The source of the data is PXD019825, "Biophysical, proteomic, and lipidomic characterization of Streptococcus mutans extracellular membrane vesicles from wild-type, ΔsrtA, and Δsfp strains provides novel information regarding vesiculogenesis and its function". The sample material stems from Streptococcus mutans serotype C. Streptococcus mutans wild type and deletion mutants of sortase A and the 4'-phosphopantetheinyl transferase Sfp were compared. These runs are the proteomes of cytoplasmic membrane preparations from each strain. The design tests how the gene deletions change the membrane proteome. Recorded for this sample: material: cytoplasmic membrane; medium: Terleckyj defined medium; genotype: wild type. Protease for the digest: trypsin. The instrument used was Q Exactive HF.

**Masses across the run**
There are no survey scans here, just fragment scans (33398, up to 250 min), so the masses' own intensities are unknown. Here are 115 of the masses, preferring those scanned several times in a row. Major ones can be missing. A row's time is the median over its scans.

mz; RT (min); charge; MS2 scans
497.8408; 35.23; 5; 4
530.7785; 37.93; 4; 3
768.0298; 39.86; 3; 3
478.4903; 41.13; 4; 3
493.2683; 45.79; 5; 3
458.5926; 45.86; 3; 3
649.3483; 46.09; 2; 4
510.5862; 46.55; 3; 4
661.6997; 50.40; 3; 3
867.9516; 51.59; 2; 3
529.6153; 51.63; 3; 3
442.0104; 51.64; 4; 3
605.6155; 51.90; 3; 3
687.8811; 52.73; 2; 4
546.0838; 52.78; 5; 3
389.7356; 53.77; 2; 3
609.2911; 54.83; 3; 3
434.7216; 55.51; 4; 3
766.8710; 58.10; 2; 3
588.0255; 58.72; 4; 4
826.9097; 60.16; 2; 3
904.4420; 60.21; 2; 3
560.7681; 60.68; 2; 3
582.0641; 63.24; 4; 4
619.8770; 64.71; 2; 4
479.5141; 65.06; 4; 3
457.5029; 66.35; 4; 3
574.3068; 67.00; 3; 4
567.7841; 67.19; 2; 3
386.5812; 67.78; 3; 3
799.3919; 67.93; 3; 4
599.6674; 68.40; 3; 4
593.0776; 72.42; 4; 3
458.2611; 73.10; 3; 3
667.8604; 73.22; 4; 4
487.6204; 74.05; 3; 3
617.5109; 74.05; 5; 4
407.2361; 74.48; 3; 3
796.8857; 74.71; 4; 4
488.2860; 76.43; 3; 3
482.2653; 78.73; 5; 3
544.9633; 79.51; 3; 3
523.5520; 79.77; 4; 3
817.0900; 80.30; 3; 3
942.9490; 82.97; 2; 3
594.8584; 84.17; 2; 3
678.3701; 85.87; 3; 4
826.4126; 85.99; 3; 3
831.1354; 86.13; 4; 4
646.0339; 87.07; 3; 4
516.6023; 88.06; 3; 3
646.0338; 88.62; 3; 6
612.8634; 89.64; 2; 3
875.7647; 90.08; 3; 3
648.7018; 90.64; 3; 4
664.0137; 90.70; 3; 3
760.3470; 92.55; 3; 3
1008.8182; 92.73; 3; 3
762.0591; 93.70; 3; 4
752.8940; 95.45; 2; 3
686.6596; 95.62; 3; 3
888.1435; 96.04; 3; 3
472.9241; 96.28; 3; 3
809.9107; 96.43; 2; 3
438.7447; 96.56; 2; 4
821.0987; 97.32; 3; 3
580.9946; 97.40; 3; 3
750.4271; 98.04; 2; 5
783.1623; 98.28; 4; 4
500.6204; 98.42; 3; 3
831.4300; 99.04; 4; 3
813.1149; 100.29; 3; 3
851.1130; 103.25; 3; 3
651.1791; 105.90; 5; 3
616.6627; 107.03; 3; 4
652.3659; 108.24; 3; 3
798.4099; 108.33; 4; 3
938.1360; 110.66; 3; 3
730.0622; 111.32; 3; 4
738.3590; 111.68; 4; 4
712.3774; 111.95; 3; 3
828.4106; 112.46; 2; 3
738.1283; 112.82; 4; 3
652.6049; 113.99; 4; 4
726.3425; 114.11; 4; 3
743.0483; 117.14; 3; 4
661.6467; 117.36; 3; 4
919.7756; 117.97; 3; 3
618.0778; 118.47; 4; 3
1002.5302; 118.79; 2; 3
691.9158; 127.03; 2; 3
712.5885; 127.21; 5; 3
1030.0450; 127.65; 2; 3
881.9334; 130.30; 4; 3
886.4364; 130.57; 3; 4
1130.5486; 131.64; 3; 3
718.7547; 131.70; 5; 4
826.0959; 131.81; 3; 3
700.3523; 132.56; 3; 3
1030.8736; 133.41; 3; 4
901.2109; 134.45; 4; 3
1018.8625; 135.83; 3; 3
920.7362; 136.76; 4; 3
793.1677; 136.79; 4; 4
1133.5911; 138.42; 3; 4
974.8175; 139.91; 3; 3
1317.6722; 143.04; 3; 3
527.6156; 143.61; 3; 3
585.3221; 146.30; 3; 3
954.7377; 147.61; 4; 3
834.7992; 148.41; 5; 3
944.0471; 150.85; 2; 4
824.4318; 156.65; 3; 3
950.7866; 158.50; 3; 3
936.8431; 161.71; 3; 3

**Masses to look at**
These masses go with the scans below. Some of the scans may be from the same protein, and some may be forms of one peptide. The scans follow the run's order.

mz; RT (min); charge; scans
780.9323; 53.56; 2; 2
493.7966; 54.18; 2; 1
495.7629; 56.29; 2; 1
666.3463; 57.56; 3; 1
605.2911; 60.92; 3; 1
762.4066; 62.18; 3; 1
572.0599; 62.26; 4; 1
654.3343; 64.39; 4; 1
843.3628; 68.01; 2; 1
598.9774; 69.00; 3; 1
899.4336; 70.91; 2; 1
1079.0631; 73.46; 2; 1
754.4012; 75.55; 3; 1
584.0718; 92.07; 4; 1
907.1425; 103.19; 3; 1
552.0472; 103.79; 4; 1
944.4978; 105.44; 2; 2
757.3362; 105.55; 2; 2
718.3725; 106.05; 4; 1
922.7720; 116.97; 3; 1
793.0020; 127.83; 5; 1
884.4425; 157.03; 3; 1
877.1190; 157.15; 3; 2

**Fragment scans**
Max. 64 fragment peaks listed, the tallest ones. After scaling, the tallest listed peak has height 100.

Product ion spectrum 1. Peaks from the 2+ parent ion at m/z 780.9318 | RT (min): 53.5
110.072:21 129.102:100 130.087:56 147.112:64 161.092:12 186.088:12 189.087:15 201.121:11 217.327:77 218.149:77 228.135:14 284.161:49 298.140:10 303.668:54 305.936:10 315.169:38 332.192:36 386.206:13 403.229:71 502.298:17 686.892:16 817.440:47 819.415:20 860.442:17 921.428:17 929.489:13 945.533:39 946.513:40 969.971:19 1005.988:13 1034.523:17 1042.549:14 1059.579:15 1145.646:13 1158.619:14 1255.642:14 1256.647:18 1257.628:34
Peptide call: STLNSLKDSIVANAK
Chance of being right: 99%
From: DUF1002 domain-containing protein (A0A0E4G1E9)
Assigned peaks:
110.072 21 n/a
129.102 100 y1-H2O
130.087 56 y1-NH3
147.112 64 y1
161.092 12 a2
186.088 12 internal AN
189.087 15 b2
201.121 11 y2-NH3
217.327 77 n/a
218.149 77 y2
228.135 14 internal LN
284.161 49 b3-H2O
298.140 10 n/a
303.668 54 n/a
305.936 10 n/a
315.169 38 y3-NH3
332.192 36 y3
386.206 13 y4-NH3
403.229 71 y4
502.298 17 y5
686.892 16 y13++
817.440 47 y8
819.415 20 n/a
860.442 17 n/a
921.428 17 n/a
929.489 13 n/a
945.533 39 y9
946.513 40 n/a
969.971 19 n/a
1005.988 13 n/a
1034.523 17 n/a
1042.549 14 b10-NH3
1059.579 15 n/a
1145.646 13 y11
1158.619 14 n/a
1255.642 14 n/a
1256.647 18 n/a
1257.628 34 n/a

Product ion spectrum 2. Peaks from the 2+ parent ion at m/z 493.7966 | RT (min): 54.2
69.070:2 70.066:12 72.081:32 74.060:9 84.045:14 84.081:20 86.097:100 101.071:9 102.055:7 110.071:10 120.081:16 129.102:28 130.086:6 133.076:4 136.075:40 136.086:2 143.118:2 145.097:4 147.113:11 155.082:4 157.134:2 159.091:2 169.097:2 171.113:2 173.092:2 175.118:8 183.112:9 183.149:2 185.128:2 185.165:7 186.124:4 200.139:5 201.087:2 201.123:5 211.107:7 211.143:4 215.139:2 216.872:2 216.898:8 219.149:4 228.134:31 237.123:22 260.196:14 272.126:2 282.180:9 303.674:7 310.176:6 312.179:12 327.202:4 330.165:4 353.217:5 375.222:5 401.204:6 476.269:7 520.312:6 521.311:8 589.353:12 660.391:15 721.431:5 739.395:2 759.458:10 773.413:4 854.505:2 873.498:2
Peptide call: LNVALTDIK
Chance of being right: 99%
From: DUF1002 domain-containing protein (A0A0E4G1E9)
Assigned peaks:
69.070 2 n/a
70.066 12 n/a
72.081 32 Imm-V
74.060 9 Imm-T
84.045 14 n/a
84.081 20 Imm-K-NH3
86.097 100 Imm-L/I
101.071 9 n/a
102.055 7 n/a
110.071 10 n/a
120.081 16 n/a
129.102 28 y1-H2O
130.086 6 y1-NH3
133.076 4 n/a
136.075 40 n/a
136.086 2 n/a
143.118 2 internal VA-CO
145.097 4 n/a
147.113 11 y1
155.082 4 n/a
157.134 2 internal AL-CO
159.091 2 n/a
169.097 2 n/a
171.113 2 internal VA
173.092 2 n/a
175.118 8 n/a
183.112 9 n/a
183.149 2 n/a
185.128 2 internal AL
185.165 7 n/a
186.124 4 n/a
200.139 5 a2
201.087 2 n/a
201.123 5 n/a
211.107 7 b2-NH3
211.143 4 n/a
215.139 2 internal LT
216.872 2 n/a
216.898 8 n/a
219.149 4 n/a
228.134 31 b2
237.123 22 n/a
260.196 14 y2
272.126 2 n/a
282.180 9 n/a
303.674 7 n/a
310.176 6 b3-NH3
312.179 12 n/a
327.202 4 b3
330.165 4 internal LTD
353.217 5 n/a
375.222 5 y3
401.204 6 internal ALTD
476.269 7 y4
520.312 6 n/a
521.311 8 n/a
589.353 12 y5
660.391 15 y6
721.431 5 n/a
739.395 2 n/a
759.458 10 y7
773.413 4 n/a
854.505 2 n/a
873.498 2 y8

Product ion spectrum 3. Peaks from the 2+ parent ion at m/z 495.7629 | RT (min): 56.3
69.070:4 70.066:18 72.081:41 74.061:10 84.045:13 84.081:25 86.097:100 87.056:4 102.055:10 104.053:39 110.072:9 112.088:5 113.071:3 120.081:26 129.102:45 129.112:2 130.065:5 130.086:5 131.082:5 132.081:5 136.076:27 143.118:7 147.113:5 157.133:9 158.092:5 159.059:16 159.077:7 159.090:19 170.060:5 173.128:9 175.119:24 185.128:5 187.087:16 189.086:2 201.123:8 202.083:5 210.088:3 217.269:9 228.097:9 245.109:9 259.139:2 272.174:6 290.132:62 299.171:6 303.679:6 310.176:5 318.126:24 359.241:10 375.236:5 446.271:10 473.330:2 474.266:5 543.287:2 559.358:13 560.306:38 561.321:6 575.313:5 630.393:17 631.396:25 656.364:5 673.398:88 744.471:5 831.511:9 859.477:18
Peptide call: MWLNAVTR
Chance of being right: 99%
From: LD-carboxypeptidase (IGS65_006985, A0AAX1K178)
Assigned peaks:
69.070 4 n/a
70.066 18 n/a
72.081 41 Imm-V
74.061 10 Imm-T
84.045 13 n/a
84.081 25 n/a
86.097 100 Imm-L/I
87.056 4 Imm-N
102.055 10 n/a
104.053 39 Imm-M
110.072 9 n/a
112.088 5 Imm-R-NH3
113.071 3 n/a
120.081 26 n/a
129.102 45 n/a
129.112 2 Imm-R
130.065 5 n/a
130.086 5 n/a
131.082 5 n/a
132.081 5 n/a
136.076 27 n/a
143.118 7 n/a
147.113 5 n/a
157.133 9 n/a
158.092 5 y1-NH3
159.059 16 n/a
159.077 7 n/a
159.090 19 Imm-W
170.060 5 n/a
173.128 9 internal VT-CO
175.119 24 y1
185.128 5 n/a
187.087 16 n/a
189.086 2 n/a
201.123 8 internal VT
202.083 5 n/a
210.088 3 n/a
217.269 9 n/a
228.097 9 n/a
245.109 9 n/a
259.139 2 y2-NH3
272.174 6 n/a
290.132 62 a2
299.171 6 internal LNA
303.679 6 n/a
310.176 5 n/a
318.126 24 b2
359.241 10 n/a
375.236 5 y3
446.271 10 y4
473.330 2 n/a
474.266 5 n/a
543.287 2 y5-NH3
559.358 13 n/a
560.306 38 n/a
561.321 6 n/a
575.313 5 n/a
630.393 17 n/a
631.396 25 n/a
656.364 5 n/a
673.398 88 y6
744.471 5 n/a
831.511 9 n/a
859.477 18 y7

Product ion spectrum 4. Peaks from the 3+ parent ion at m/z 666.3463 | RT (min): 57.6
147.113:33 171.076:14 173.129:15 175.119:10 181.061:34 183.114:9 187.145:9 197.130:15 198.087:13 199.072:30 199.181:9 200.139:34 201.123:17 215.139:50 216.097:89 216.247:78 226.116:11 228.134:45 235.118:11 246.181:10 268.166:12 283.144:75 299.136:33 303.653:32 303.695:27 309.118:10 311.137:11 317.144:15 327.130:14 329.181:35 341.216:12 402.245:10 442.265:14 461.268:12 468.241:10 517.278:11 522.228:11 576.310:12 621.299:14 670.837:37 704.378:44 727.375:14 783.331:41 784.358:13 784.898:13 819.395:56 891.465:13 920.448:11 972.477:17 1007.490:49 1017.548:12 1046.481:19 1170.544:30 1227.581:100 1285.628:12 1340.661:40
Peptide call: SQTLNLLGYSTDKDTNVK
Chance of being right: 99%
From: a variant or close relative of DUF1002 domain-containing protein (A0A0E4G1E9)
Assigned peaks:
147.113 33 y1
171.076 14 n/a
173.129 15 n/a
175.119 10 n/a
181.061 34 n/a
183.114 9 n/a
187.145 9 internal TL-CO
197.130 15 n/a
198.087 13 b2-H2O
199.072 30 b2-NH3
199.181 9 n/a
200.139 34 internal LN-CO
201.123 17 n/a
215.139 50 internal TL
216.097 89 b2
216.247 78 n/a
226.116 11 n/a
228.134 45 internal LN
235.118 11 n/a
246.181 10 y2
268.166 12 n/a
283.144 75 n/a
299.136 33 b3-H2O
303.653 32 n/a
303.695 27 n/a
309.118 10 n/a
311.137 11 n/a
317.144 15 b3
327.130 14 n/a
329.181 35 internal TLN
341.216 12 internal LNL
402.245 10 n/a
442.265 14 internal TLNL
461.268 12 y4
468.241 10 n/a
517.278 11 n/a
522.228 11 n/a
576.310 12 n/a
621.299 14 n/a
670.837 37 y12++
704.378 44 n/a
727.375 14 y13++
783.331 41 n/a
784.358 13 n/a
784.898 13 n/a
819.395 56 b15++
891.465 13 y16++
920.448 11 n/a
972.477 17 n/a
1007.490 49 y9
1017.548 12 n/a
1046.481 19 n/a
1170.544 30 y10
1227.581 100 y11
1285.628 12 n/a
1340.661 40 y12

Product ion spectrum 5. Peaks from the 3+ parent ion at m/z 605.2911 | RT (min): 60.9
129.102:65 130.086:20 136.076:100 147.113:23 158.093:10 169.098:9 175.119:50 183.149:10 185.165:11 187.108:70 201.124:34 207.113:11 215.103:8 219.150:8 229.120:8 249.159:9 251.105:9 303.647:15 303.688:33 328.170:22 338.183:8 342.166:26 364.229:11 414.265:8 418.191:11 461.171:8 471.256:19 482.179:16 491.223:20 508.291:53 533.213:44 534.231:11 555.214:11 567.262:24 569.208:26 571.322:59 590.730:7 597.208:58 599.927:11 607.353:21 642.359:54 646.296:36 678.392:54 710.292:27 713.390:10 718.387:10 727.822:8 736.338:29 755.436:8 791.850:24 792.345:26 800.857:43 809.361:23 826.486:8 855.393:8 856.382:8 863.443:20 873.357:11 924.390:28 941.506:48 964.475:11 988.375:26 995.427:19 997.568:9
Peptide call: RKEIDLADYLDM[Oxidation]C[Carbamidomethyl]R
Chance of being right: 99%
From: Isoleucine--tRNA ligase (ileS, Q8DVD3)
Assigned peaks:
129.102 65 n/a
130.086 20 n/a
136.076 100 Imm-Y
147.113 23 n/a
158.093 10 y1-NH3
169.098 9 n/a
175.119 50 y1
183.149 10 n/a
185.165 11 n/a
187.108 70 n/a
201.124 34 n/a
207.113 11 n/a
215.103 8 n/a
219.150 8 n/a
229.120 8 n/a
249.159 9 n/a
251.105 9 n/a
303.647 15 n/a
303.688 33 n/a
328.170 22 n/a
338.183 8 n/a
342.166 26 n/a
364.229 11 n/a
414.265 8 n/a
418.191 11 n/a
461.171 8 n/a
471.256 19 b8++
482.179 16 y3
491.223 20 n/a
508.291 53 n/a
533.213 44 y4-CH4SO
534.231 11 n/a
555.214 11 n/a
567.262 24 n/a
569.208 26 n/a
571.322 59 n/a
590.730 7 n/a
597.208 58 y4
599.927 11 n/a
607.353 21 n/a
642.359 54 b5
646.296 36 y5-CH4SO
678.392 54 n/a
710.292 27 y5
713.390 10 n/a
718.387 10 n/a
727.822 8 n/a
736.338 29 n/a
755.436 8 b6
791.850 24 n/a
792.345 26 n/a
800.857 43 n/a
809.361 23 y6-CH4SO
826.486 8 b7
855.393 8 n/a
856.382 8 n/a
863.443 20 n/a
873.357 11 y6
924.390 28 y7-CH4SO
941.506 48 b8
964.475 11 n/a
988.375 26 y7
995.427 19 y8-CH4SO
997.568 9 n/a

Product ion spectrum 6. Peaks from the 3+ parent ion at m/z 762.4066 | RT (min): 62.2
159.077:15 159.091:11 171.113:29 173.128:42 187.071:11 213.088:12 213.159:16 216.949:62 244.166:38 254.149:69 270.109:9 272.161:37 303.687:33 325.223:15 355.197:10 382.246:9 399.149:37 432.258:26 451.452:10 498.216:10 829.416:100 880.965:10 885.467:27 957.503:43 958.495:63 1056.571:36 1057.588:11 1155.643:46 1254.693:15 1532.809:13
Peptide call: GLTVGPDIDYVVVKPANDERK
Chance of being right: 99%
From: Isoleucine--tRNA ligase (ileS, Q8DVD3)
Assigned peaks:
159.077 15 n/a
159.091 11 n/a
171.113 29 b2
173.128 42 n/a
187.071 11 n/a
213.088 12 internal PD
213.159 16 n/a
216.949 62 n/a
244.166 38 a3
254.149 69 b3-H2O
270.109 9 internal GPD
272.161 37 b3
303.687 33 n/a
325.223 15 internal VKP
355.197 10 internal TVGP
382.246 9 n/a
399.149 37 n/a
432.258 26 y3
451.452 10 n/a
498.216 10 n/a
829.416 100 y7
880.965 10 y15++
885.467 27 n/a
957.503 43 y8
958.495 63 n/a
1056.571 36 y9
1057.588 11 n/a
1155.643 46 y10
1254.693 15 y11
1532.809 13 y13

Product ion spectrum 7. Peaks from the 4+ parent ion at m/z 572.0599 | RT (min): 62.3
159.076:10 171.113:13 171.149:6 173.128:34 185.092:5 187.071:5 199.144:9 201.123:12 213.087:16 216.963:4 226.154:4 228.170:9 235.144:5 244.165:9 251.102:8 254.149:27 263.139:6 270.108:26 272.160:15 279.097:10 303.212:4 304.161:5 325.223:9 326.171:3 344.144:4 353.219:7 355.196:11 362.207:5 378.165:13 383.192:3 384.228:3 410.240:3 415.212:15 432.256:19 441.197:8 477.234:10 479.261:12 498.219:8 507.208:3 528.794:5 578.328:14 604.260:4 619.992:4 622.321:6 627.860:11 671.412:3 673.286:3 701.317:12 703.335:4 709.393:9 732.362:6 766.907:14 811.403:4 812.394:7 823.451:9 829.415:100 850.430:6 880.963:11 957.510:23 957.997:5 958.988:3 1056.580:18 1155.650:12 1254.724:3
The same neutral mass as scan 6, at another charge and at about the same time. Shared peaks include that scan's b2, b3, y3, y7, y8, y9, y10 and y15++.
Peptide call: GLTVGPDIDYVVVKPANDERK
Chance of being right: 99%
From: Isoleucine--tRNA ligase (ileS, Q8DVD3)
Assigned peaks:
159.076 10 n/a
171.113 13 b2
171.149 6 internal VV-CO
173.128 34 internal TV-CO
185.092 5 internal PD-CO
187.071 5 n/a
199.144 9 internal VV
201.123 12 internal TV
213.087 16 internal PD
216.963 4 n/a
226.154 4 internal KP
228.170 9 internal VK
235.144 5 internal YV-CO
244.165 9 a3
251.102 8 internal DY-CO
254.149 27 b3-H2O
263.139 6 internal YV
270.108 26 internal GPD
272.160 15 b3
279.097 10 internal DY
303.212 4 y2
304.161 5 n/a
325.223 9 internal VKP
326.171 3 internal PDI
344.144 4 internal DID
353.219 7 b4-H2O
355.196 11 internal TVGP
362.207 5 internal YVV
378.165 13 internal DYV
383.192 3 internal GPDI
384.228 3 n/a
410.240 3 b5-H2O
415.212 15 y7++
432.256 19 y3
441.197 8 internal PDID
477.234 10 internal DYVV
479.261 12 y8++
498.219 8 n/a
507.208 3 internal DIDY
528.794 5 y9++
578.328 14 y10++
604.260 4 internal PDIDY
619.992 4 y16+++
622.321 6 b7-H2O
627.860 11 y11++
671.412 3 n/a
673.286 3 n/a
701.317 12 n/a
703.335 4 n/a
709.393 9 y12++
732.362 6 y6
766.907 14 y13++
811.403 4 y7-H2O
812.394 7 y7-NH3
823.451 9 y14++
829.415 100 y7
850.430 6 b9-H2O
880.963 11 y15++
957.510 23 y8
957.997 5 y17++
958.988 3 n/a
1056.580 18 y9
1155.650 12 y10
1254.724 3 y11

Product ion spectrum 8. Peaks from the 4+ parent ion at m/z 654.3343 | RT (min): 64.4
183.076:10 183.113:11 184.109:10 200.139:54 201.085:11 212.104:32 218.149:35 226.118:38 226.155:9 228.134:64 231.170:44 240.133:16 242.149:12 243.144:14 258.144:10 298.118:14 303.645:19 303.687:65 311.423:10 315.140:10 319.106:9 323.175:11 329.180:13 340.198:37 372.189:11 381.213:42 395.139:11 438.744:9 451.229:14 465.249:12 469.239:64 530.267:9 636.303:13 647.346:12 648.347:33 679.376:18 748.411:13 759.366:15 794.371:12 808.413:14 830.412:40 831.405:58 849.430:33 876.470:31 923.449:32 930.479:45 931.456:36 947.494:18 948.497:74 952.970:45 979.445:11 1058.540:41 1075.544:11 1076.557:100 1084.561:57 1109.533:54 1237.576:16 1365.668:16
Peptide call: AGLPNKEPQWQKQWDEANIYAK
Chance of being right: 99%
From: Isoleucine--tRNA ligase (ileS, Q8DVD3)
Assigned peaks:
183.076 10 n/a
183.113 11 n/a
184.109 10 n/a
200.139 54 y2-H2O
201.085 11 n/a
212.104 32 n/a
218.149 35 y2
226.118 38 n/a
226.155 9 n/a
228.134 64 n/a
231.170 44 n/a
240.133 16 n/a
242.149 12 b3
243.144 14 n/a
258.144 10 n/a
298.118 14 n/a
303.645 19 n/a
303.687 65 n/a
311.423 10 n/a
315.140 10 n/a
319.106 9 n/a
323.175 11 n/a
329.180 13 n/a
340.198 37 y6++
372.189 11 internal NKE
381.213 42 y3
395.139 11 n/a
438.744 9 n/a
451.229 14 n/a
465.249 12 n/a
469.239 64 internal PNKE
530.267 9 n/a
636.303 13 n/a
647.346 12 n/a
648.347 33 n/a
679.376 18 y6
748.411 13 n/a
759.366 15 y18+++
794.371 12 n/a
808.413 14 y7
830.412 40 n/a
831.405 58 y13-H2O++
849.430 33 n/a
876.470 31 n/a
923.449 32 y8
930.479 45 n/a
931.456 36 n/a
947.494 18 n/a
948.497 74 n/a
952.970 45 y15++
979.445 11 n/a
1058.540 41 n/a
1075.544 11 n/a
1076.557 100 n/a
1084.561 57 n/a
1109.533 54 y9
1237.576 16 y10
1365.668 16 y11

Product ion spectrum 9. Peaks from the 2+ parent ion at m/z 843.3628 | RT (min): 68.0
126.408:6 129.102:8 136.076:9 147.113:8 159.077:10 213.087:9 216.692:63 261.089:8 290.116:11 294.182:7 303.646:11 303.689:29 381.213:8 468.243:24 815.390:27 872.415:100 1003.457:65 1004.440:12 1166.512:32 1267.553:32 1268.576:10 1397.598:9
Peptide call: TGMETYMGPSYSSFK
Chance of being right: 99%
From: LD-carboxypeptidase (IGS65_006985, A0AAX1K178)
Assigned peaks:
126.408 6 n/a
129.102 8 y1-H2O
136.076 9 Imm-Y
147.113 8 y1
159.077 10 b2
213.087 9 n/a
216.692 63 n/a
261.089 8 internal ME
290.116 11 b3
294.182 7 y2
303.646 11 n/a
303.689 29 n/a
381.213 8 y3
468.243 24 y4
815.390 27 y7
872.415 100 y8
1003.457 65 y9
1004.440 12 n/a
1166.512 32 y10
1267.553 32 y11
1268.576 10 n/a
1397.598 9 n/a

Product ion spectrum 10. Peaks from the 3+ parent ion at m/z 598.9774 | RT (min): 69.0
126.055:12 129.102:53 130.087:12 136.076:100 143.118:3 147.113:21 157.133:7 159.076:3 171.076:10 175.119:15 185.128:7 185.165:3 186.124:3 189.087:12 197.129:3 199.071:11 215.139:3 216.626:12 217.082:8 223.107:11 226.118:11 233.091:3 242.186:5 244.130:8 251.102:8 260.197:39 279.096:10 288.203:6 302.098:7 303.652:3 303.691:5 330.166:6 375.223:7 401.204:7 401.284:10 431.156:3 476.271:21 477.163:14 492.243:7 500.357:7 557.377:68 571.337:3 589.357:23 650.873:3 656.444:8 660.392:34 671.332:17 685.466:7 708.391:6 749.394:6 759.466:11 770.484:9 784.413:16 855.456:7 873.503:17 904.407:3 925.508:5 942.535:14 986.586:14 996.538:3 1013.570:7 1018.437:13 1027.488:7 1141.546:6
Compared with scan 2, this peptide measures about 808.33 Da heavier. Shared peaks include that scan's y1, y2, y3, y4, y5, y6, y7 and y8.
Peptide call: ESYDADKLNVALTDIK
Chance of being right: 99%
From: DUF1002 domain-containing protein (A0A0E4G1E9)
Assigned peaks:
126.055 12 n/a
129.102 53 y1-H2O
130.087 12 y1-NH3
136.076 100 Imm-Y
143.118 3 n/a
147.113 21 y1
157.133 7 internal AL-CO
159.076 3 n/a
171.076 10 n/a
175.119 15 n/a
185.128 7 internal AL
185.165 3 n/a
186.124 3 n/a
189.087 12 a2
197.129 3 internal LT-H2O
199.071 11 b2-H2O
215.139 3 internal LT
216.626 12 n/a
217.082 8 b2
223.107 11 internal SY-CO
226.118 11 n/a
233.091 3 internal SY-H2O
242.186 5 y2-H2O
244.130 8 internal DK
251.102 8 internal SY
260.197 39 y2
279.096 10 internal YD
288.203 6 n/a
302.098 7 internal DAD
303.652 3 n/a
303.691 5 n/a
330.166 6 internal LTD
375.223 7 y3
401.204 7 internal ALTD
401.284 10 n/a
431.156 3 n/a
476.271 21 y4
477.163 14 b4-H2O
492.243 7 n/a
500.357 7 n/a
557.377 68 n/a
571.337 3 n/a
589.357 23 y5
650.873 3 y12++
656.444 8 n/a
660.392 34 y6
671.332 17 n/a
685.466 7 n/a
708.391 6 y13++
749.394 6 n/a
759.466 11 y7
770.484 9 n/a
784.413 16 n/a
855.456 7 n/a
873.503 17 y8
904.407 3 b8-H2O
925.508 5 n/a
942.535 14 n/a
986.586 14 y9
996.538 3 n/a
1013.570 7 n/a
1018.437 13 n/a
1027.488 7 n/a
1141.546 6 n/a
Probable co-eluting peptide: KQLDEGIAGDNVGVLLR, 3+, precursor 599.67. Ions: y1 175.119, y2 288.203, y3 401.284, y4 500.357, y5 557.377, y6 656.444, b6 671.332, y7 770.484, b8 855.456, y9 942.535, y10 1013.570, b11 1141.546

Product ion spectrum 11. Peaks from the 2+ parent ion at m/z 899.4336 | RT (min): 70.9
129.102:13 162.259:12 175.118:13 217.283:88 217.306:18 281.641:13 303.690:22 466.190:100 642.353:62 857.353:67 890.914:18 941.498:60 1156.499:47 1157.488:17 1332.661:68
Against scan 5, this peptide measures about 16.00 Da lighter. Shared peaks include scan 5's b5, b8 and y1. Shifted by that mass: that scan's y3 to 466.190, y6 to 857.353.
Peptide call: RKEIDLADYLDMC[Carbamidomethyl]R
Chance of being right: 90%
From: Isoleucine--tRNA ligase (ileS, Q8DVD3)
Assigned peaks:
129.102 13 n/a
162.259 12 n/a
175.118 13 y1
217.283 88 n/a
217.306 18 n/a
281.641 13 n/a
303.690 22 n/a
466.190 100 y3
642.353 62 b5
857.353 67 y6
890.914 18 precursor-NH3++
941.498 60 b8
1156.499 47 y9
1157.488 17 n/a
1332.661 68 b11

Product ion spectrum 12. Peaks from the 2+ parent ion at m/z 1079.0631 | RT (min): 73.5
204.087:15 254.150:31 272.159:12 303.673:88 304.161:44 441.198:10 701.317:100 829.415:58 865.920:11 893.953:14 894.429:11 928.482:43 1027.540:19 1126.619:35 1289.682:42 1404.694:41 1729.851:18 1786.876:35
Against scan 6, this peptide measures about 128.09 Da lighter. The peaks in common include scan 6's b3. Moved by the same mass: that scan's y7 to 701.317 (y6 here), y8 to 829.415 (y7 here), y9 to 928.482 (y8 here), y10 to 1027.540 (y9 here), y11 to 1126.619 (y10 here).
Peptide call: GLTVGPDIDYVVVKPANDER
Chance of being right: 99%
From: Isoleucine--tRNA ligase (ileS, Q8DVD3)
Assigned peaks:
204.087 15 n/a
254.150 31 b3-H2O
272.159 12 b3
303.673 88 n/a
304.161 44 y2
441.198 10 internal PDID
701.317 100 y6
829.415 58 y7
865.920 11 n/a
893.953 14 y16++
894.429 11 n/a
928.482 43 y8
1027.540 19 y9
1126.619 35 y10
1289.682 42 y11
1404.694 41 y12
1729.851 18 y15
1786.876 35 y16

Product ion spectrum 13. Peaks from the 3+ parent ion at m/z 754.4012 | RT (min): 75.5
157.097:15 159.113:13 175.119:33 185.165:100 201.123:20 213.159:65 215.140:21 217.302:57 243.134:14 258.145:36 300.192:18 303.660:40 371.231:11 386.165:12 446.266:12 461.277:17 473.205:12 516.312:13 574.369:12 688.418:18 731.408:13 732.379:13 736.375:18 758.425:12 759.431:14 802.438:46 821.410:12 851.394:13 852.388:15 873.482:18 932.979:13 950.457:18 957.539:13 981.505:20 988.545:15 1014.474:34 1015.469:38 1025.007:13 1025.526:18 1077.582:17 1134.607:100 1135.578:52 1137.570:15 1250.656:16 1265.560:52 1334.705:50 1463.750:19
Peptide call: VLSPSNSIESLGGFNANLSAKR
Chance of being right: 99%
From: LD-carboxypeptidase (IGS65_006985, A0AAX1K178)
Assigned peaks:
157.097 15 n/a
159.113 13 n/a
175.119 33 y1
185.165 100 a2
201.123 20 internal LS
213.159 65 b2
215.140 21 internal IE-CO
217.302 57 n/a
243.134 14 internal IE
258.145 36 internal SLG
300.192 18 b3
303.660 40 n/a
371.231 11 n/a
386.165 12 internal SPSN
446.266 12 n/a
461.277 17 y4
473.205 12 n/a
516.312 13 n/a
574.369 12 y5
688.418 18 y6
731.408 13 n/a
732.379 13 y14++
736.375 18 n/a
758.425 12 n/a
759.431 14 n/a
802.438 46 n/a
821.410 12 n/a
851.394 13 n/a
852.388 15 n/a
873.482 18 y8
932.979 13 y18++
950.457 18 n/a
957.539 13 n/a
981.505 20 y19++
988.545 15 n/a
1014.474 34 n/a
1015.469 38 n/a
1025.007 13 y20++
1025.526 18 n/a
1077.582 17 y10
1134.607 100 y11
1135.578 52 n/a
1137.570 15 n/a
1250.656 16 n/a
1265.560 52 n/a
1334.705 50 y13
1463.750 19 y14

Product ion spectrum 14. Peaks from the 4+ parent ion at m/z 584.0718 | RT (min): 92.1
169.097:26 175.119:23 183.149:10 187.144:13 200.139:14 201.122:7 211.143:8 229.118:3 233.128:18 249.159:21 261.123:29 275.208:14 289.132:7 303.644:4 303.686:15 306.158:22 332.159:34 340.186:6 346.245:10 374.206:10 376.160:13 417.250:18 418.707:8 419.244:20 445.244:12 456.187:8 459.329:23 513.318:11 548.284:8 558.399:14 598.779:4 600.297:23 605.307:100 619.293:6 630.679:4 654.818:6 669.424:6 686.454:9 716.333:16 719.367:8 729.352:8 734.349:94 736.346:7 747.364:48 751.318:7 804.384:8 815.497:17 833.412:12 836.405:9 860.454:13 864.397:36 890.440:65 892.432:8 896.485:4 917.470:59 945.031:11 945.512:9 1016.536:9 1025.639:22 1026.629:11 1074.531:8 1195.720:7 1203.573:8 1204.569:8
Peptide call: APYIPGWDTHGLPIEQVLAKK
Chance of being right: 99%
From: Isoleucine--tRNA ligase (ileS, Q8DVD3)
Assigned peaks:
169.097 26 b2
175.119 23 n/a
183.149 10 n/a
187.144 13 n/a
200.139 14 n/a
201.122 7 n/a
211.143 8 n/a
229.118 3 n/a
233.128 18 n/a
249.159 21 n/a
261.123 29 n/a
275.208 14 y2
289.132 7 n/a
303.644 4 n/a
303.686 15 n/a
306.158 22 n/a
332.159 34 b3
340.186 6 internal PIE
346.245 10 y3
374.206 10 internal PYI
376.160 13 n/a
417.250 18 a4
418.707 8 n/a
419.244 20 n/a
445.244 12 b4
456.187 8 internal PGWD
459.329 23 y4
513.318 11 y9++
548.284 8 n/a
558.399 14 y5
598.779 4 n/a
600.297 23 n/a
605.307 100 n/a
619.293 6 n/a
630.679 4 n/a
654.818 6 b12++
669.424 6 y6-NH3
686.454 9 y6
716.333 16 n/a
719.367 8 n/a
729.352 8 n/a
734.349 94 n/a
736.346 7 n/a
747.364 48 n/a
751.318 7 n/a
804.384 8 n/a
815.497 17 y7
833.412 12 n/a
836.405 9 n/a
860.454 13 n/a
864.397 36 n/a
890.440 65 n/a
892.432 8 n/a
896.485 4 y16++
917.470 59 n/a
945.031 11 y17++
945.512 9 n/a
1016.536 9 n/a
1025.639 22 y9
1026.629 11 n/a
1074.531 8 n/a
1195.720 7 y11
1203.573 8 n/a
1204.569 8 n/a
Probable co-eluting peptide: KADIGDFLGVEGEIMR, 3+, precursor 583.97. Ions: y1 175.119, b2 200.139, y2 306.158, y3 419.244, y4 548.284, b6 600.297, y5 605.307, y6 734.349, b7 747.364, y7 833.412, b8 860.454, y8 890.440, b9 917.470, b10 1016.536

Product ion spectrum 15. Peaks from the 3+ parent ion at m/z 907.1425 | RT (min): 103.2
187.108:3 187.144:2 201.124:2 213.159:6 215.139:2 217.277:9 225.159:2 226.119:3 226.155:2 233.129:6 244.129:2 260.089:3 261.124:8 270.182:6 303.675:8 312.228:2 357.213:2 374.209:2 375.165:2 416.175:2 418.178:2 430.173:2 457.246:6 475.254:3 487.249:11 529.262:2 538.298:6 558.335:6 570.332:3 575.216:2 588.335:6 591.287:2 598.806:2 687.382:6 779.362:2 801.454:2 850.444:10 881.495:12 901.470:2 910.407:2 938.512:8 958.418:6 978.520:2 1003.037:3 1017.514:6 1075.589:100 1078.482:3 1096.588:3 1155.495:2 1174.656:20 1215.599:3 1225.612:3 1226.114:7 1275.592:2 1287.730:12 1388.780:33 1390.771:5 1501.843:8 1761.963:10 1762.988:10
Peptide call: LGVSGDWENPYITLVPKYEAAQIR
Chance of being right: 99%
From: Isoleucine--tRNA ligase (ileS, Q8DVD3)
Assigned peaks:
187.108 3 internal VS
187.144 2 internal IT-CO
201.124 2 n/a
213.159 6 internal LV
215.139 2 internal IT
217.277 9 n/a
225.159 2 n/a
226.119 3 internal GVS-H2O
226.155 2 internal PK
233.129 6 internal PY-CO
244.129 2 internal GVS
260.089 3 internal SGD
261.124 8 internal PY
270.182 6 b3
303.675 8 n/a
312.228 2 n/a
357.213 2 b4
374.209 2 internal PYI
375.165 2 internal NPY
416.175 2 n/a
418.178 2 n/a
430.173 2 internal WEN
457.246 6 n/a
475.254 3 internal PYIT
487.249 11 n/a
529.262 2 b6
538.298 6 y9++
558.335 6 y5
570.332 3 n/a
575.216 2 n/a
588.335 6 internal PYITL
591.287 2 n/a
598.806 2 n/a
687.382 6 y6
779.362 2 n/a
801.454 2 n/a
850.444 10 y7
881.495 12 y15++
901.470 2 precursor-NH3+++
910.407 2 n/a
938.512 8 y16++
958.418 6 b9
978.520 2 y8
1003.037 3 y17++
1017.514 6 n/a
1075.589 100 y9
1078.482 3 n/a
1096.588 3 n/a
1155.495 2 n/a
1174.656 20 y10
1215.599 3 n/a
1225.612 3 y21++
1226.114 7 y21++ 13C
1275.592 2 n/a
1287.730 12 y11
1388.780 33 y12
1390.771 5 n/a
1501.843 8 n/a
1761.963 10 y15
1762.988 10 n/a

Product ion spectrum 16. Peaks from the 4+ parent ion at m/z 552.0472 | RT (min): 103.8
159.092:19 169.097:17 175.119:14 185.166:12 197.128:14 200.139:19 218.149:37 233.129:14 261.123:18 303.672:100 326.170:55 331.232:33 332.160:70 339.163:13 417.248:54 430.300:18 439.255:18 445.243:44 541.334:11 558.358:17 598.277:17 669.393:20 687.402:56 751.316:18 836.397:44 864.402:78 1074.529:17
Against scan 14, the neutral mass is about 128.10 Da lighter. Shared peaks include scan 14's b2, b3 and b4. Moved by the same mass: that scan's y3 to 218.149 (y2 here), y4 to 331.232 (y3 here), y5 to 430.300 (y4 here), y6 to 558.358 (y5 here), y7 to 687.402 (y6 here).
Peptide call: APYIPGWDTHGLPIEQVLAK
Chance of being right: 90%
From: Isoleucine--tRNA ligase (ileS, Q8DVD3)
Assigned peaks:
159.092 19 Imm-W
169.097 17 b2
175.119 14 n/a
185.166 12 n/a
197.128 14 n/a
200.139 19 y2-H2O
218.149 37 y2
233.129 14 internal PY-CO
261.123 18 internal PY
303.672 100 n/a
326.170 55 n/a
331.232 33 y3
332.160 70 b3
339.163 13 n/a
417.248 54 a4
430.300 18 y4
439.255 18 n/a
445.243 44 b4
541.334 11 y5-NH3
558.358 17 y5
598.277 17 b11++
669.393 20 y6-H2O
687.402 56 y6
751.316 18 n/a
836.397 44 n/a
864.402 78 n/a
1074.529 17 n/a

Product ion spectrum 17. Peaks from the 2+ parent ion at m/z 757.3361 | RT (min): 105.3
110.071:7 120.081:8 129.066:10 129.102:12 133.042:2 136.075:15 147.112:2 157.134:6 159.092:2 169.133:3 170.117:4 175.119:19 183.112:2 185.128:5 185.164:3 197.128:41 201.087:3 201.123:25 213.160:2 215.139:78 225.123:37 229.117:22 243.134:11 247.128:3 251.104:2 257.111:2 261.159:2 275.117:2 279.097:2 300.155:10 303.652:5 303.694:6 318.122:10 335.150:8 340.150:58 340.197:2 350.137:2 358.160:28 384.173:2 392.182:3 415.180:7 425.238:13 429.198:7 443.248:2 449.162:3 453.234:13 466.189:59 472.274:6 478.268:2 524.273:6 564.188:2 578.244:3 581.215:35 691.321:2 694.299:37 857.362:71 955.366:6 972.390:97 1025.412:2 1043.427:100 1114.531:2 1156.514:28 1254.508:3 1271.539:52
Against scan 11, the neutral mass is about 284.19 Da lighter. The peaks in common include scan 11's y1, y3, y6 and y9. Moved by the same mass: scan 11's b5 to 358.160 (b3 here).
Peptide call: EIDLADYLDMC[Carbamidomethyl]R
Chance of being right: 99%
From: Isoleucine--tRNA ligase (ileS, Q8DVD3)
Assigned peaks:
110.071 7 n/a
120.081 8 n/a
129.066 10 n/a
129.102 12 n/a
133.042 2 Imm-C(cam)
136.075 15 Imm-Y
147.112 2 n/a
157.134 6 internal LA-CO
159.092 2 n/a
169.133 3 n/a
170.117 4 n/a
175.119 19 y1
183.112 2 n/a
185.128 5 internal LA
185.164 3 n/a
197.128 41 n/a
201.087 3 n/a
201.123 25 internal ID-CO
213.160 2 n/a
215.139 78 a2
225.123 37 b2-H2O
229.117 22 internal ID
243.134 11 b2
247.128 3 n/a
251.104 2 internal DY-CO
257.111 2 n/a
261.159 2 n/a
275.117 2 n/a
279.097 2 internal DY
300.155 10 internal DLA
303.652 5 n/a
303.694 6 n/a
318.122 10 y2-NH3
335.150 8 y2
340.150 58 b3-H2O
340.197 2 n/a
350.137 2 internal ADY
358.160 28 b3
384.173 2 n/a
392.182 3 internal DYL
415.180 7 internal DLAD
425.238 13 n/a
429.198 7 n/a
443.248 2 n/a
449.162 3 y3-NH3
453.234 13 b4-H2O
466.189 59 y3
472.274 6 n/a
478.268 2 n/a
524.273 6 b5-H2O
564.188 2 y4-NH3
578.244 3 n/a
581.215 35 y4
691.321 2 n/a
694.299 37 y5
857.362 71 y6
955.366 6 y7-NH3
972.390 97 y7
1025.412 2 y8-H2O
1043.427 100 y8
1114.531 2 n/a
1156.514 28 y9
1254.508 3 y10-NH3
1271.539 52 y10

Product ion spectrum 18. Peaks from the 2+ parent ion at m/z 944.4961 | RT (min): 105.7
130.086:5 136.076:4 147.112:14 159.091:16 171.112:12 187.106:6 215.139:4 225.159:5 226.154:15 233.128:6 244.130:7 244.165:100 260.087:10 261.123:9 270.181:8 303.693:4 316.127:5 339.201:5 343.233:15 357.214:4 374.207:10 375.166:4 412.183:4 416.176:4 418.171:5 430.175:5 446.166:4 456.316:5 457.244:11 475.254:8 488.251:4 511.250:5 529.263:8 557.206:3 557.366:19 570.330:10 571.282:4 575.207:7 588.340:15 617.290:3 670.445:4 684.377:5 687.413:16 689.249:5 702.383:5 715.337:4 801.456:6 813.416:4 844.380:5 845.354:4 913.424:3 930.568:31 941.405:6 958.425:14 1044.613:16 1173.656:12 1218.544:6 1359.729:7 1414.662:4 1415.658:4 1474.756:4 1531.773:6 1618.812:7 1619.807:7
Against scan 15, this peptide measures about 831.43 Da lighter. The peaks in common include that scan's b3, b4, b6 and b9. Shifted by that mass: scan 15's y9 to 244.165 (y2 here), y10 to 343.233 (y3 here), y12 to 557.366 (y5 here).
Peptide call: LGVSGDWENPYITLVPK
Chance of being right: 99%
From: Isoleucine--tRNA ligase (ileS, Q8DVD3)
Assigned peaks:
130.086 5 y1-NH3
136.076 4 Imm-Y
147.112 14 y1
159.091 16 Imm-W
171.112 12 b2
187.106 6 internal VS
215.139 4 internal IT
225.159 5 n/a
226.154 15 y2-H2O
233.128 6 internal PY-CO
244.130 7 internal GVS
244.165 100 y2
260.087 10 internal SGD
261.123 9 internal PY
270.181 8 b3
303.693 4 n/a
316.127 5 internal WE
339.201 5 b4-H2O
343.233 15 y3
357.214 4 b4
374.207 10 internal PYI
375.166 4 internal NPY
412.183 4 n/a
416.176 4 n/a
418.171 5 n/a
430.175 5 n/a
446.166 4 internal SGDW
456.316 5 y4
457.244 11 n/a
475.254 8 internal PYIT
488.251 4 internal NPYI
511.250 5 b6-H2O
529.263 8 b6
557.206 3 n/a
557.366 19 y5
570.330 10 n/a
571.282 4 n/a
575.207 7 n/a
588.340 15 internal PYITL
617.290 3 n/a
670.445 4 y6
684.377 5 n/a
687.413 16 n/a
689.249 5 n/a
702.383 5 n/a
715.337 4 b7
801.456 6 n/a
813.416 4 n/a
844.380 5 b8
845.354 4 n/a
913.424 3 n/a
930.568 31 y8
941.405 6 b9-NH3
958.425 14 b9
1044.613 16 y9
1173.656 12 y10
1218.544 6 b11
1359.729 7 y11
1414.662 4 b13-H2O
1415.658 4 b13-NH3
1474.756 4 y12
1531.773 6 y13
1618.812 7 y14
1619.807 7 y14 13C

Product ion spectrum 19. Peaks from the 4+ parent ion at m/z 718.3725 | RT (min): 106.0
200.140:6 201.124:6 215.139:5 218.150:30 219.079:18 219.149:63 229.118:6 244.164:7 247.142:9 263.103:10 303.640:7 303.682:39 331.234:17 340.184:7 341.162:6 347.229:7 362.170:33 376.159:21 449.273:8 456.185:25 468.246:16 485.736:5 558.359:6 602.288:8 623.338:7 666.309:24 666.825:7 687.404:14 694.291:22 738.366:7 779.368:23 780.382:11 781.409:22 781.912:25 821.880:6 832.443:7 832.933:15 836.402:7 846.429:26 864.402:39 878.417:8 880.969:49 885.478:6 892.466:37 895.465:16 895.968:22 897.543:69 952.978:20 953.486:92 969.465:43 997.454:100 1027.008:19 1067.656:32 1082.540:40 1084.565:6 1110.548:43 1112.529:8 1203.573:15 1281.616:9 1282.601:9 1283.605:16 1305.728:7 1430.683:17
Against scan 16, this peptide measures about 665.30 Da heavier. Shared peaks include that scan's y2, y3, y5 and y6. Moved by the same mass: that scan's b3 to 997.454 (b9 here), b4 to 1110.548 (b10 here).
Peptide call: SMSGFRAPYIPGWDTHGLPIEQVLAK
Chance of being right: 90%
From: Isoleucine--tRNA ligase (ileS, Q8DVD3)
Assigned peaks:
200.140 6 y2-H2O
201.124 6 y2-NH3
215.139 5 n/a
218.150 30 y2
219.079 18 b2
219.149 63 n/a
229.118 6 n/a
244.164 7 n/a
247.142 9 n/a
263.103 10 n/a
303.640 7 n/a
303.682 39 n/a
331.234 17 y3
340.184 7 internal PIE
341.162 6 internal PGW
347.229 7 n/a
362.170 33 n/a
376.159 21 n/a
449.273 8 y8++
456.185 25 internal PGWD
468.246 16 internal PIEQ
485.736 5 n/a
558.359 6 y5
602.288 8 n/a
623.338 7 n/a
666.309 24 b6
666.825 7 n/a
687.404 14 y6
694.291 22 internal PGWDTH
738.366 7 n/a
779.368 23 n/a
780.382 11 n/a
781.409 22 n/a
781.912 25 n/a
821.880 6 n/a
832.443 7 y15++
832.933 15 n/a
836.402 7 n/a
846.429 26 n/a
864.402 39 n/a
878.417 8 n/a
880.969 49 y16++
885.478 6 n/a
892.466 37 n/a
895.465 16 n/a
895.968 22 n/a
897.543 69 y8
952.978 20 n/a
953.486 92 n/a
969.465 43 a9
997.454 100 b9
1027.008 19 n/a
1067.656 32 y10
1082.540 40 a10
1084.565 6 n/a
1110.548 43 b10
1112.529 8 n/a
1203.573 15 n/a
1281.616 9 n/a
1282.601 9 n/a
1283.605 16 n/a
1305.728 7 n/a
1430.683 17 n/a
Probable co-eluting peptide: VFDVEPIRDEVLDFETVK, 3+, precursor 717.37. Ions: b2 247.142, y3 347.229, b3 362.170, y5 623.338, y6 738.366

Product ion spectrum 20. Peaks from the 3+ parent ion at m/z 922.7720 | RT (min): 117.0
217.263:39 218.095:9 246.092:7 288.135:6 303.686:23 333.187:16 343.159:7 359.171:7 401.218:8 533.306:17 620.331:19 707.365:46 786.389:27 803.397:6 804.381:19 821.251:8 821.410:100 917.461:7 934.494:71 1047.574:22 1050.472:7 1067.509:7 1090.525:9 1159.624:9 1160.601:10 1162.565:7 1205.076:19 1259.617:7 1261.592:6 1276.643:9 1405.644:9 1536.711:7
Peptide call: LGFTVSFSNNYMENDLLNSSSIASR
Chance of being right: 90%
From: LD-carboxypeptidase (IGS65_006985, A0AAX1K178)
Assigned peaks:
217.263 39 n/a
218.095 9 n/a
246.092 7 n/a
288.135 6 n/a
303.686 23 n/a
333.187 16 y3
343.159 7 internal NDL
359.171 7 n/a
401.218 8 b4-H2O
533.306 17 y5
620.331 19 y6
707.365 46 y7
786.389 27 n/a
803.397 6 y8-H2O
804.381 19 y8-NH3
821.251 8 n/a
821.410 100 y8
917.461 7 y9-NH3
934.494 71 y9
1047.574 22 y10
1050.472 7 b10-NH3
1067.509 7 b10
1090.525 9 n/a
1159.624 9 n/a
1160.601 10 n/a
1162.565 7 n/a
1205.076 19 n/a
1259.617 7 y12-NH3
1261.592 6 n/a
1276.643 9 y12
1405.644 9 n/a
1536.711 7 y14

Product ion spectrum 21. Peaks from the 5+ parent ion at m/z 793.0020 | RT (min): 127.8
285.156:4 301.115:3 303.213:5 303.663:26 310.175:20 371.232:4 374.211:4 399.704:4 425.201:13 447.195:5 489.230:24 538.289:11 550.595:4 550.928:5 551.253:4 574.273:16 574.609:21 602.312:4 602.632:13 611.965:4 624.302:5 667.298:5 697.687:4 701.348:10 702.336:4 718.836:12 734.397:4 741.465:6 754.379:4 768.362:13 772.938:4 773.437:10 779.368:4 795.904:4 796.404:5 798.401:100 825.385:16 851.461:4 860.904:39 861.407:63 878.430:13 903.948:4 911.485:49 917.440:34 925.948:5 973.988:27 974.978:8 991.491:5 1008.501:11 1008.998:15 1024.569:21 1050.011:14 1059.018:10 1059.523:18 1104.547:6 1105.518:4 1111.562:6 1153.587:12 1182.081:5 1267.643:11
Peptide call: VSDIHDAFREEHVNAILSTIGGFNANEILPYLDYK
Chance of being right: 90%
From: LD-carboxypeptidase (IGS65_006985, A0AAX1K178)
Assigned peaks:
285.156 4 internal VNA
301.115 3 n/a
303.213 5 n/a
303.663 26 n/a
310.175 20 y2
371.232 4 n/a
374.211 4 n/a
399.704 4 y6++
425.201 13 y3
447.195 5 internal FNAN
489.230 24 internal PYLD
538.289 11 y4
550.595 4 b14+++
550.928 5 b14+++ 13C
551.253 4 n/a
574.273 16 b15+++
574.609 21 b15+++ 13C
602.312 4 n/a
602.632 13 n/a
611.965 4 b16+++
624.302 5 n/a
667.298 5 b6
697.687 4 n/a
701.348 10 y5
702.336 4 n/a
718.836 12 b12++
734.397 4 n/a
741.465 6 n/a
754.379 4 n/a
768.362 13 b13++
772.938 4 n/a
773.437 10 n/a
779.368 4 n/a
795.904 4 n/a
796.404 5 n/a
798.401 100 y6
825.385 16 b14++
851.461 4 n/a
860.904 39 b15++
861.407 63 b15++ 13C
878.430 13 n/a
903.948 4 n/a
911.485 49 y7
917.440 34 b16++
925.948 5 n/a
973.988 27 b17++
974.978 8 n/a
991.491 5 n/a
1008.501 11 b18-H2O++
1008.998 15 b18-NH3++
1024.569 21 y8
1050.011 14 n/a
1059.018 10 b19-H2O++
1059.523 18 b19-NH3++
1104.547 6 n/a
1105.518 4 n/a
1111.562 6 n/a
1153.587 12 n/a
1182.081 5 n/a
1267.643 11 y10

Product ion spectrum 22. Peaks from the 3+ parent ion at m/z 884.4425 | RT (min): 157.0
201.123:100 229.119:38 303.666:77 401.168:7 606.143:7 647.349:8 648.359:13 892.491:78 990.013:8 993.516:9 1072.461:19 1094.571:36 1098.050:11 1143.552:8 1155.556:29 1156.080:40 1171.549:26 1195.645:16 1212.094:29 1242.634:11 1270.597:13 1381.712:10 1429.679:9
Peptide call: DILDTDTYIVVWTTTPFTITASR with a sodium ion in place of a proton (+21.982 Da); the site is not settled
Chance of being right: 40%
From: Isoleucine--tRNA ligase (ileS, Q8DVD3), if the peptide is right
Assigned peaks:
201.123 100 a2
229.119 38 b2
303.666 77 n/a
401.168 7 n/a
606.143 7 n/a
647.349 8 n/a
648.359 13 y6
892.491 78 y8
990.013 8 n/a
993.516 9 y9
1072.461 19 b9
1094.571 36 y10
1098.050 11 y19++
1143.552 8 a10
1155.556 29 y20++
1156.080 40 n/a
1171.549 26 b10
1195.645 16 y11
1212.094 29 y21++
1242.634 11 n/a
1270.597 13 b11
1381.712 10 y12
1429.679 9 n/a

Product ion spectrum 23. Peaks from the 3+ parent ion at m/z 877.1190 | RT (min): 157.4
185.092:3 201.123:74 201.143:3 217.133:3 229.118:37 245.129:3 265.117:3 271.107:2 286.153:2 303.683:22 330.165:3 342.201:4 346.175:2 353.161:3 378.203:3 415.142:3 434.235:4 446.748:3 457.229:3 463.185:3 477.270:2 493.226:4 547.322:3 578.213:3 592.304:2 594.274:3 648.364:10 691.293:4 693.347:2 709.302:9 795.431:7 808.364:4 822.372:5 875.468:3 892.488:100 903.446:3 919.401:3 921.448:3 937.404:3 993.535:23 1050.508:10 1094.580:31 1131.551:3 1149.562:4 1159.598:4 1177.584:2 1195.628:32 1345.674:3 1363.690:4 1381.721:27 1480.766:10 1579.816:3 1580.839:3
Peptide call: DILDTDTYIVVWTTTPFTITASR
Chance of being right: 99%
From: Isoleucine--tRNA ligase (ileS, Q8DVD3)
Assigned peaks:
185.092 3 n/a
201.123 74 a2
201.143 3 n/a
217.133 3 n/a
229.118 37 b2
245.129 3 y2-NH3
265.117 3 internal TY
271.107 2 n/a
286.153 2 internal VW
303.683 22 n/a
330.165 3 internal LDT
342.201 4 b3
346.175 2 internal TPF
353.161 3 n/a
378.203 3 internal TYI
415.142 3 n/a
434.235 4 y4
446.748 3 y8++
457.229 3 b4
463.185 3 n/a
477.270 2 internal TYIV
493.226 4 internal DTYI
547.322 3 y5
578.213 3 n/a
592.304 2 n/a
594.274 3 n/a
648.364 10 y6
691.293 4 n/a
693.347 2 n/a
709.302 9 n/a
795.431 7 y7
808.364 4 n/a
822.372 5 n/a
875.468 3 y8-NH3
892.488 100 y8
903.446 3 n/a
919.401 3 b8-H2O
921.448 3 n/a
937.404 3 b8
993.535 23 y9
1050.508 10 b9
1094.580 31 y10
1131.551 3 b10-H2O
1149.562 4 b10
1159.598 4 n/a
1177.584 2 n/a
1195.628 32 y11
1345.674 3 n/a
1363.690 4 y12-H2O
1381.721 27 y12
1480.766 10 y13
1579.816 3 n/a
1580.839 3 n/a

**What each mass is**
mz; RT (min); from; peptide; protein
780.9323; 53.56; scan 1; STLNSLKDSIVANAK; DUF1002 domain-containing protein (A0A0E4G1E9)
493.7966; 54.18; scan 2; LNVALTDIK; DUF1002 domain-containing protein (A0A0E4G1E9)
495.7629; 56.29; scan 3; MWLNAVTR; LD-carboxypeptidase (A0AAX1K178)
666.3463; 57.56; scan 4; SQTLNLLGYSTDKDTNVK; a variant or close relative of DUF1002 domain-containing protein (A0A0E4G1E9)
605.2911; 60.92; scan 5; RKEIDLADYLDM[Oxidation]C[Carbamidomethyl]R; ileS
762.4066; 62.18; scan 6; GLTVGPDIDYVVVKPANDERK; ileS
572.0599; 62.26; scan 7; GLTVGPDIDYVVVKPANDERK; ileS
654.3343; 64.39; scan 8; AGLPNKEPQWQKQWDEANIYAK; ileS
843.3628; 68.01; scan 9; TGMETYMGPSYSSFK; LD-carboxypeptidase (A0AAX1K178)
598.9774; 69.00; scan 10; ESYDADKLNVALTDIK; DUF1002 domain-containing protein (A0A0E4G1E9)
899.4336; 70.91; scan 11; RKEIDLADYLDMC[Carbamidomethyl]R; ileS
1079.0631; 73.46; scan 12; GLTVGPDIDYVVVKPANDER; ileS
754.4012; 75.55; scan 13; VLSPSNSIESLGGFNANLSAKR; LD-carboxypeptidase (A0AAX1K178)
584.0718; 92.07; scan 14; APYIPGWDTHGLPIEQVLAKK; ileS
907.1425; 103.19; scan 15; LGVSGDWENPYITLVPKYEAAQIR; ileS
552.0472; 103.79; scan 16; APYIPGWDTHGLPIEQVLAK; ileS
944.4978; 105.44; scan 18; LGVSGDWENPYITLVPK; ileS
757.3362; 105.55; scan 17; EIDLADYLDMC[Carbamidomethyl]R; ileS
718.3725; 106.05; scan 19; SMSGFRAPYIPGWDTHGLPIEQVLAK; ileS
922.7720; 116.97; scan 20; LGFTVSFSNNYMENDLLNSSSIASR; LD-carboxypeptidase (A0AAX1K178)
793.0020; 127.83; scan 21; VSDIHDAFREEHVNAILSTIGGFNANEILPYLDYK; LD-carboxypeptidase (A0AAX1K178)
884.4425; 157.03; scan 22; DILDTDTYIVVWTTTPFTITASR plus a sodium ion in place of a proton (+21.982 Da), site not determined (only a guess); ileS, if the peptide is right
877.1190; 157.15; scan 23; DILDTDTYIVVWTTTPFTITASR; ileS

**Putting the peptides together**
- Scans 1, 2, 4 and 10: 4 peptides of DUF1002 domain-containing protein (A0A0E4G1E9) or of its close relatives.
- Scans 3, 9, 13, 20 and 21: 5 peptides of LD-carboxypeptidase (IGS65_006985, A0AAX1K178). These scans cover residues 12-33, 38-97, 123-137 and 148-155 of its 318 residues.
- Scans 5, 6, 7, 8, 11, 12, 14, 15, 16, 17, 18, 19 and 23: 11 peptides of Isoleucine--tRNA ligase (ileS, Q8DVD3). These scans cover residues 18-39, 82-108, 112-125, 142-165 and 219-262 of its 930 residues. Scan 22 may belong here too.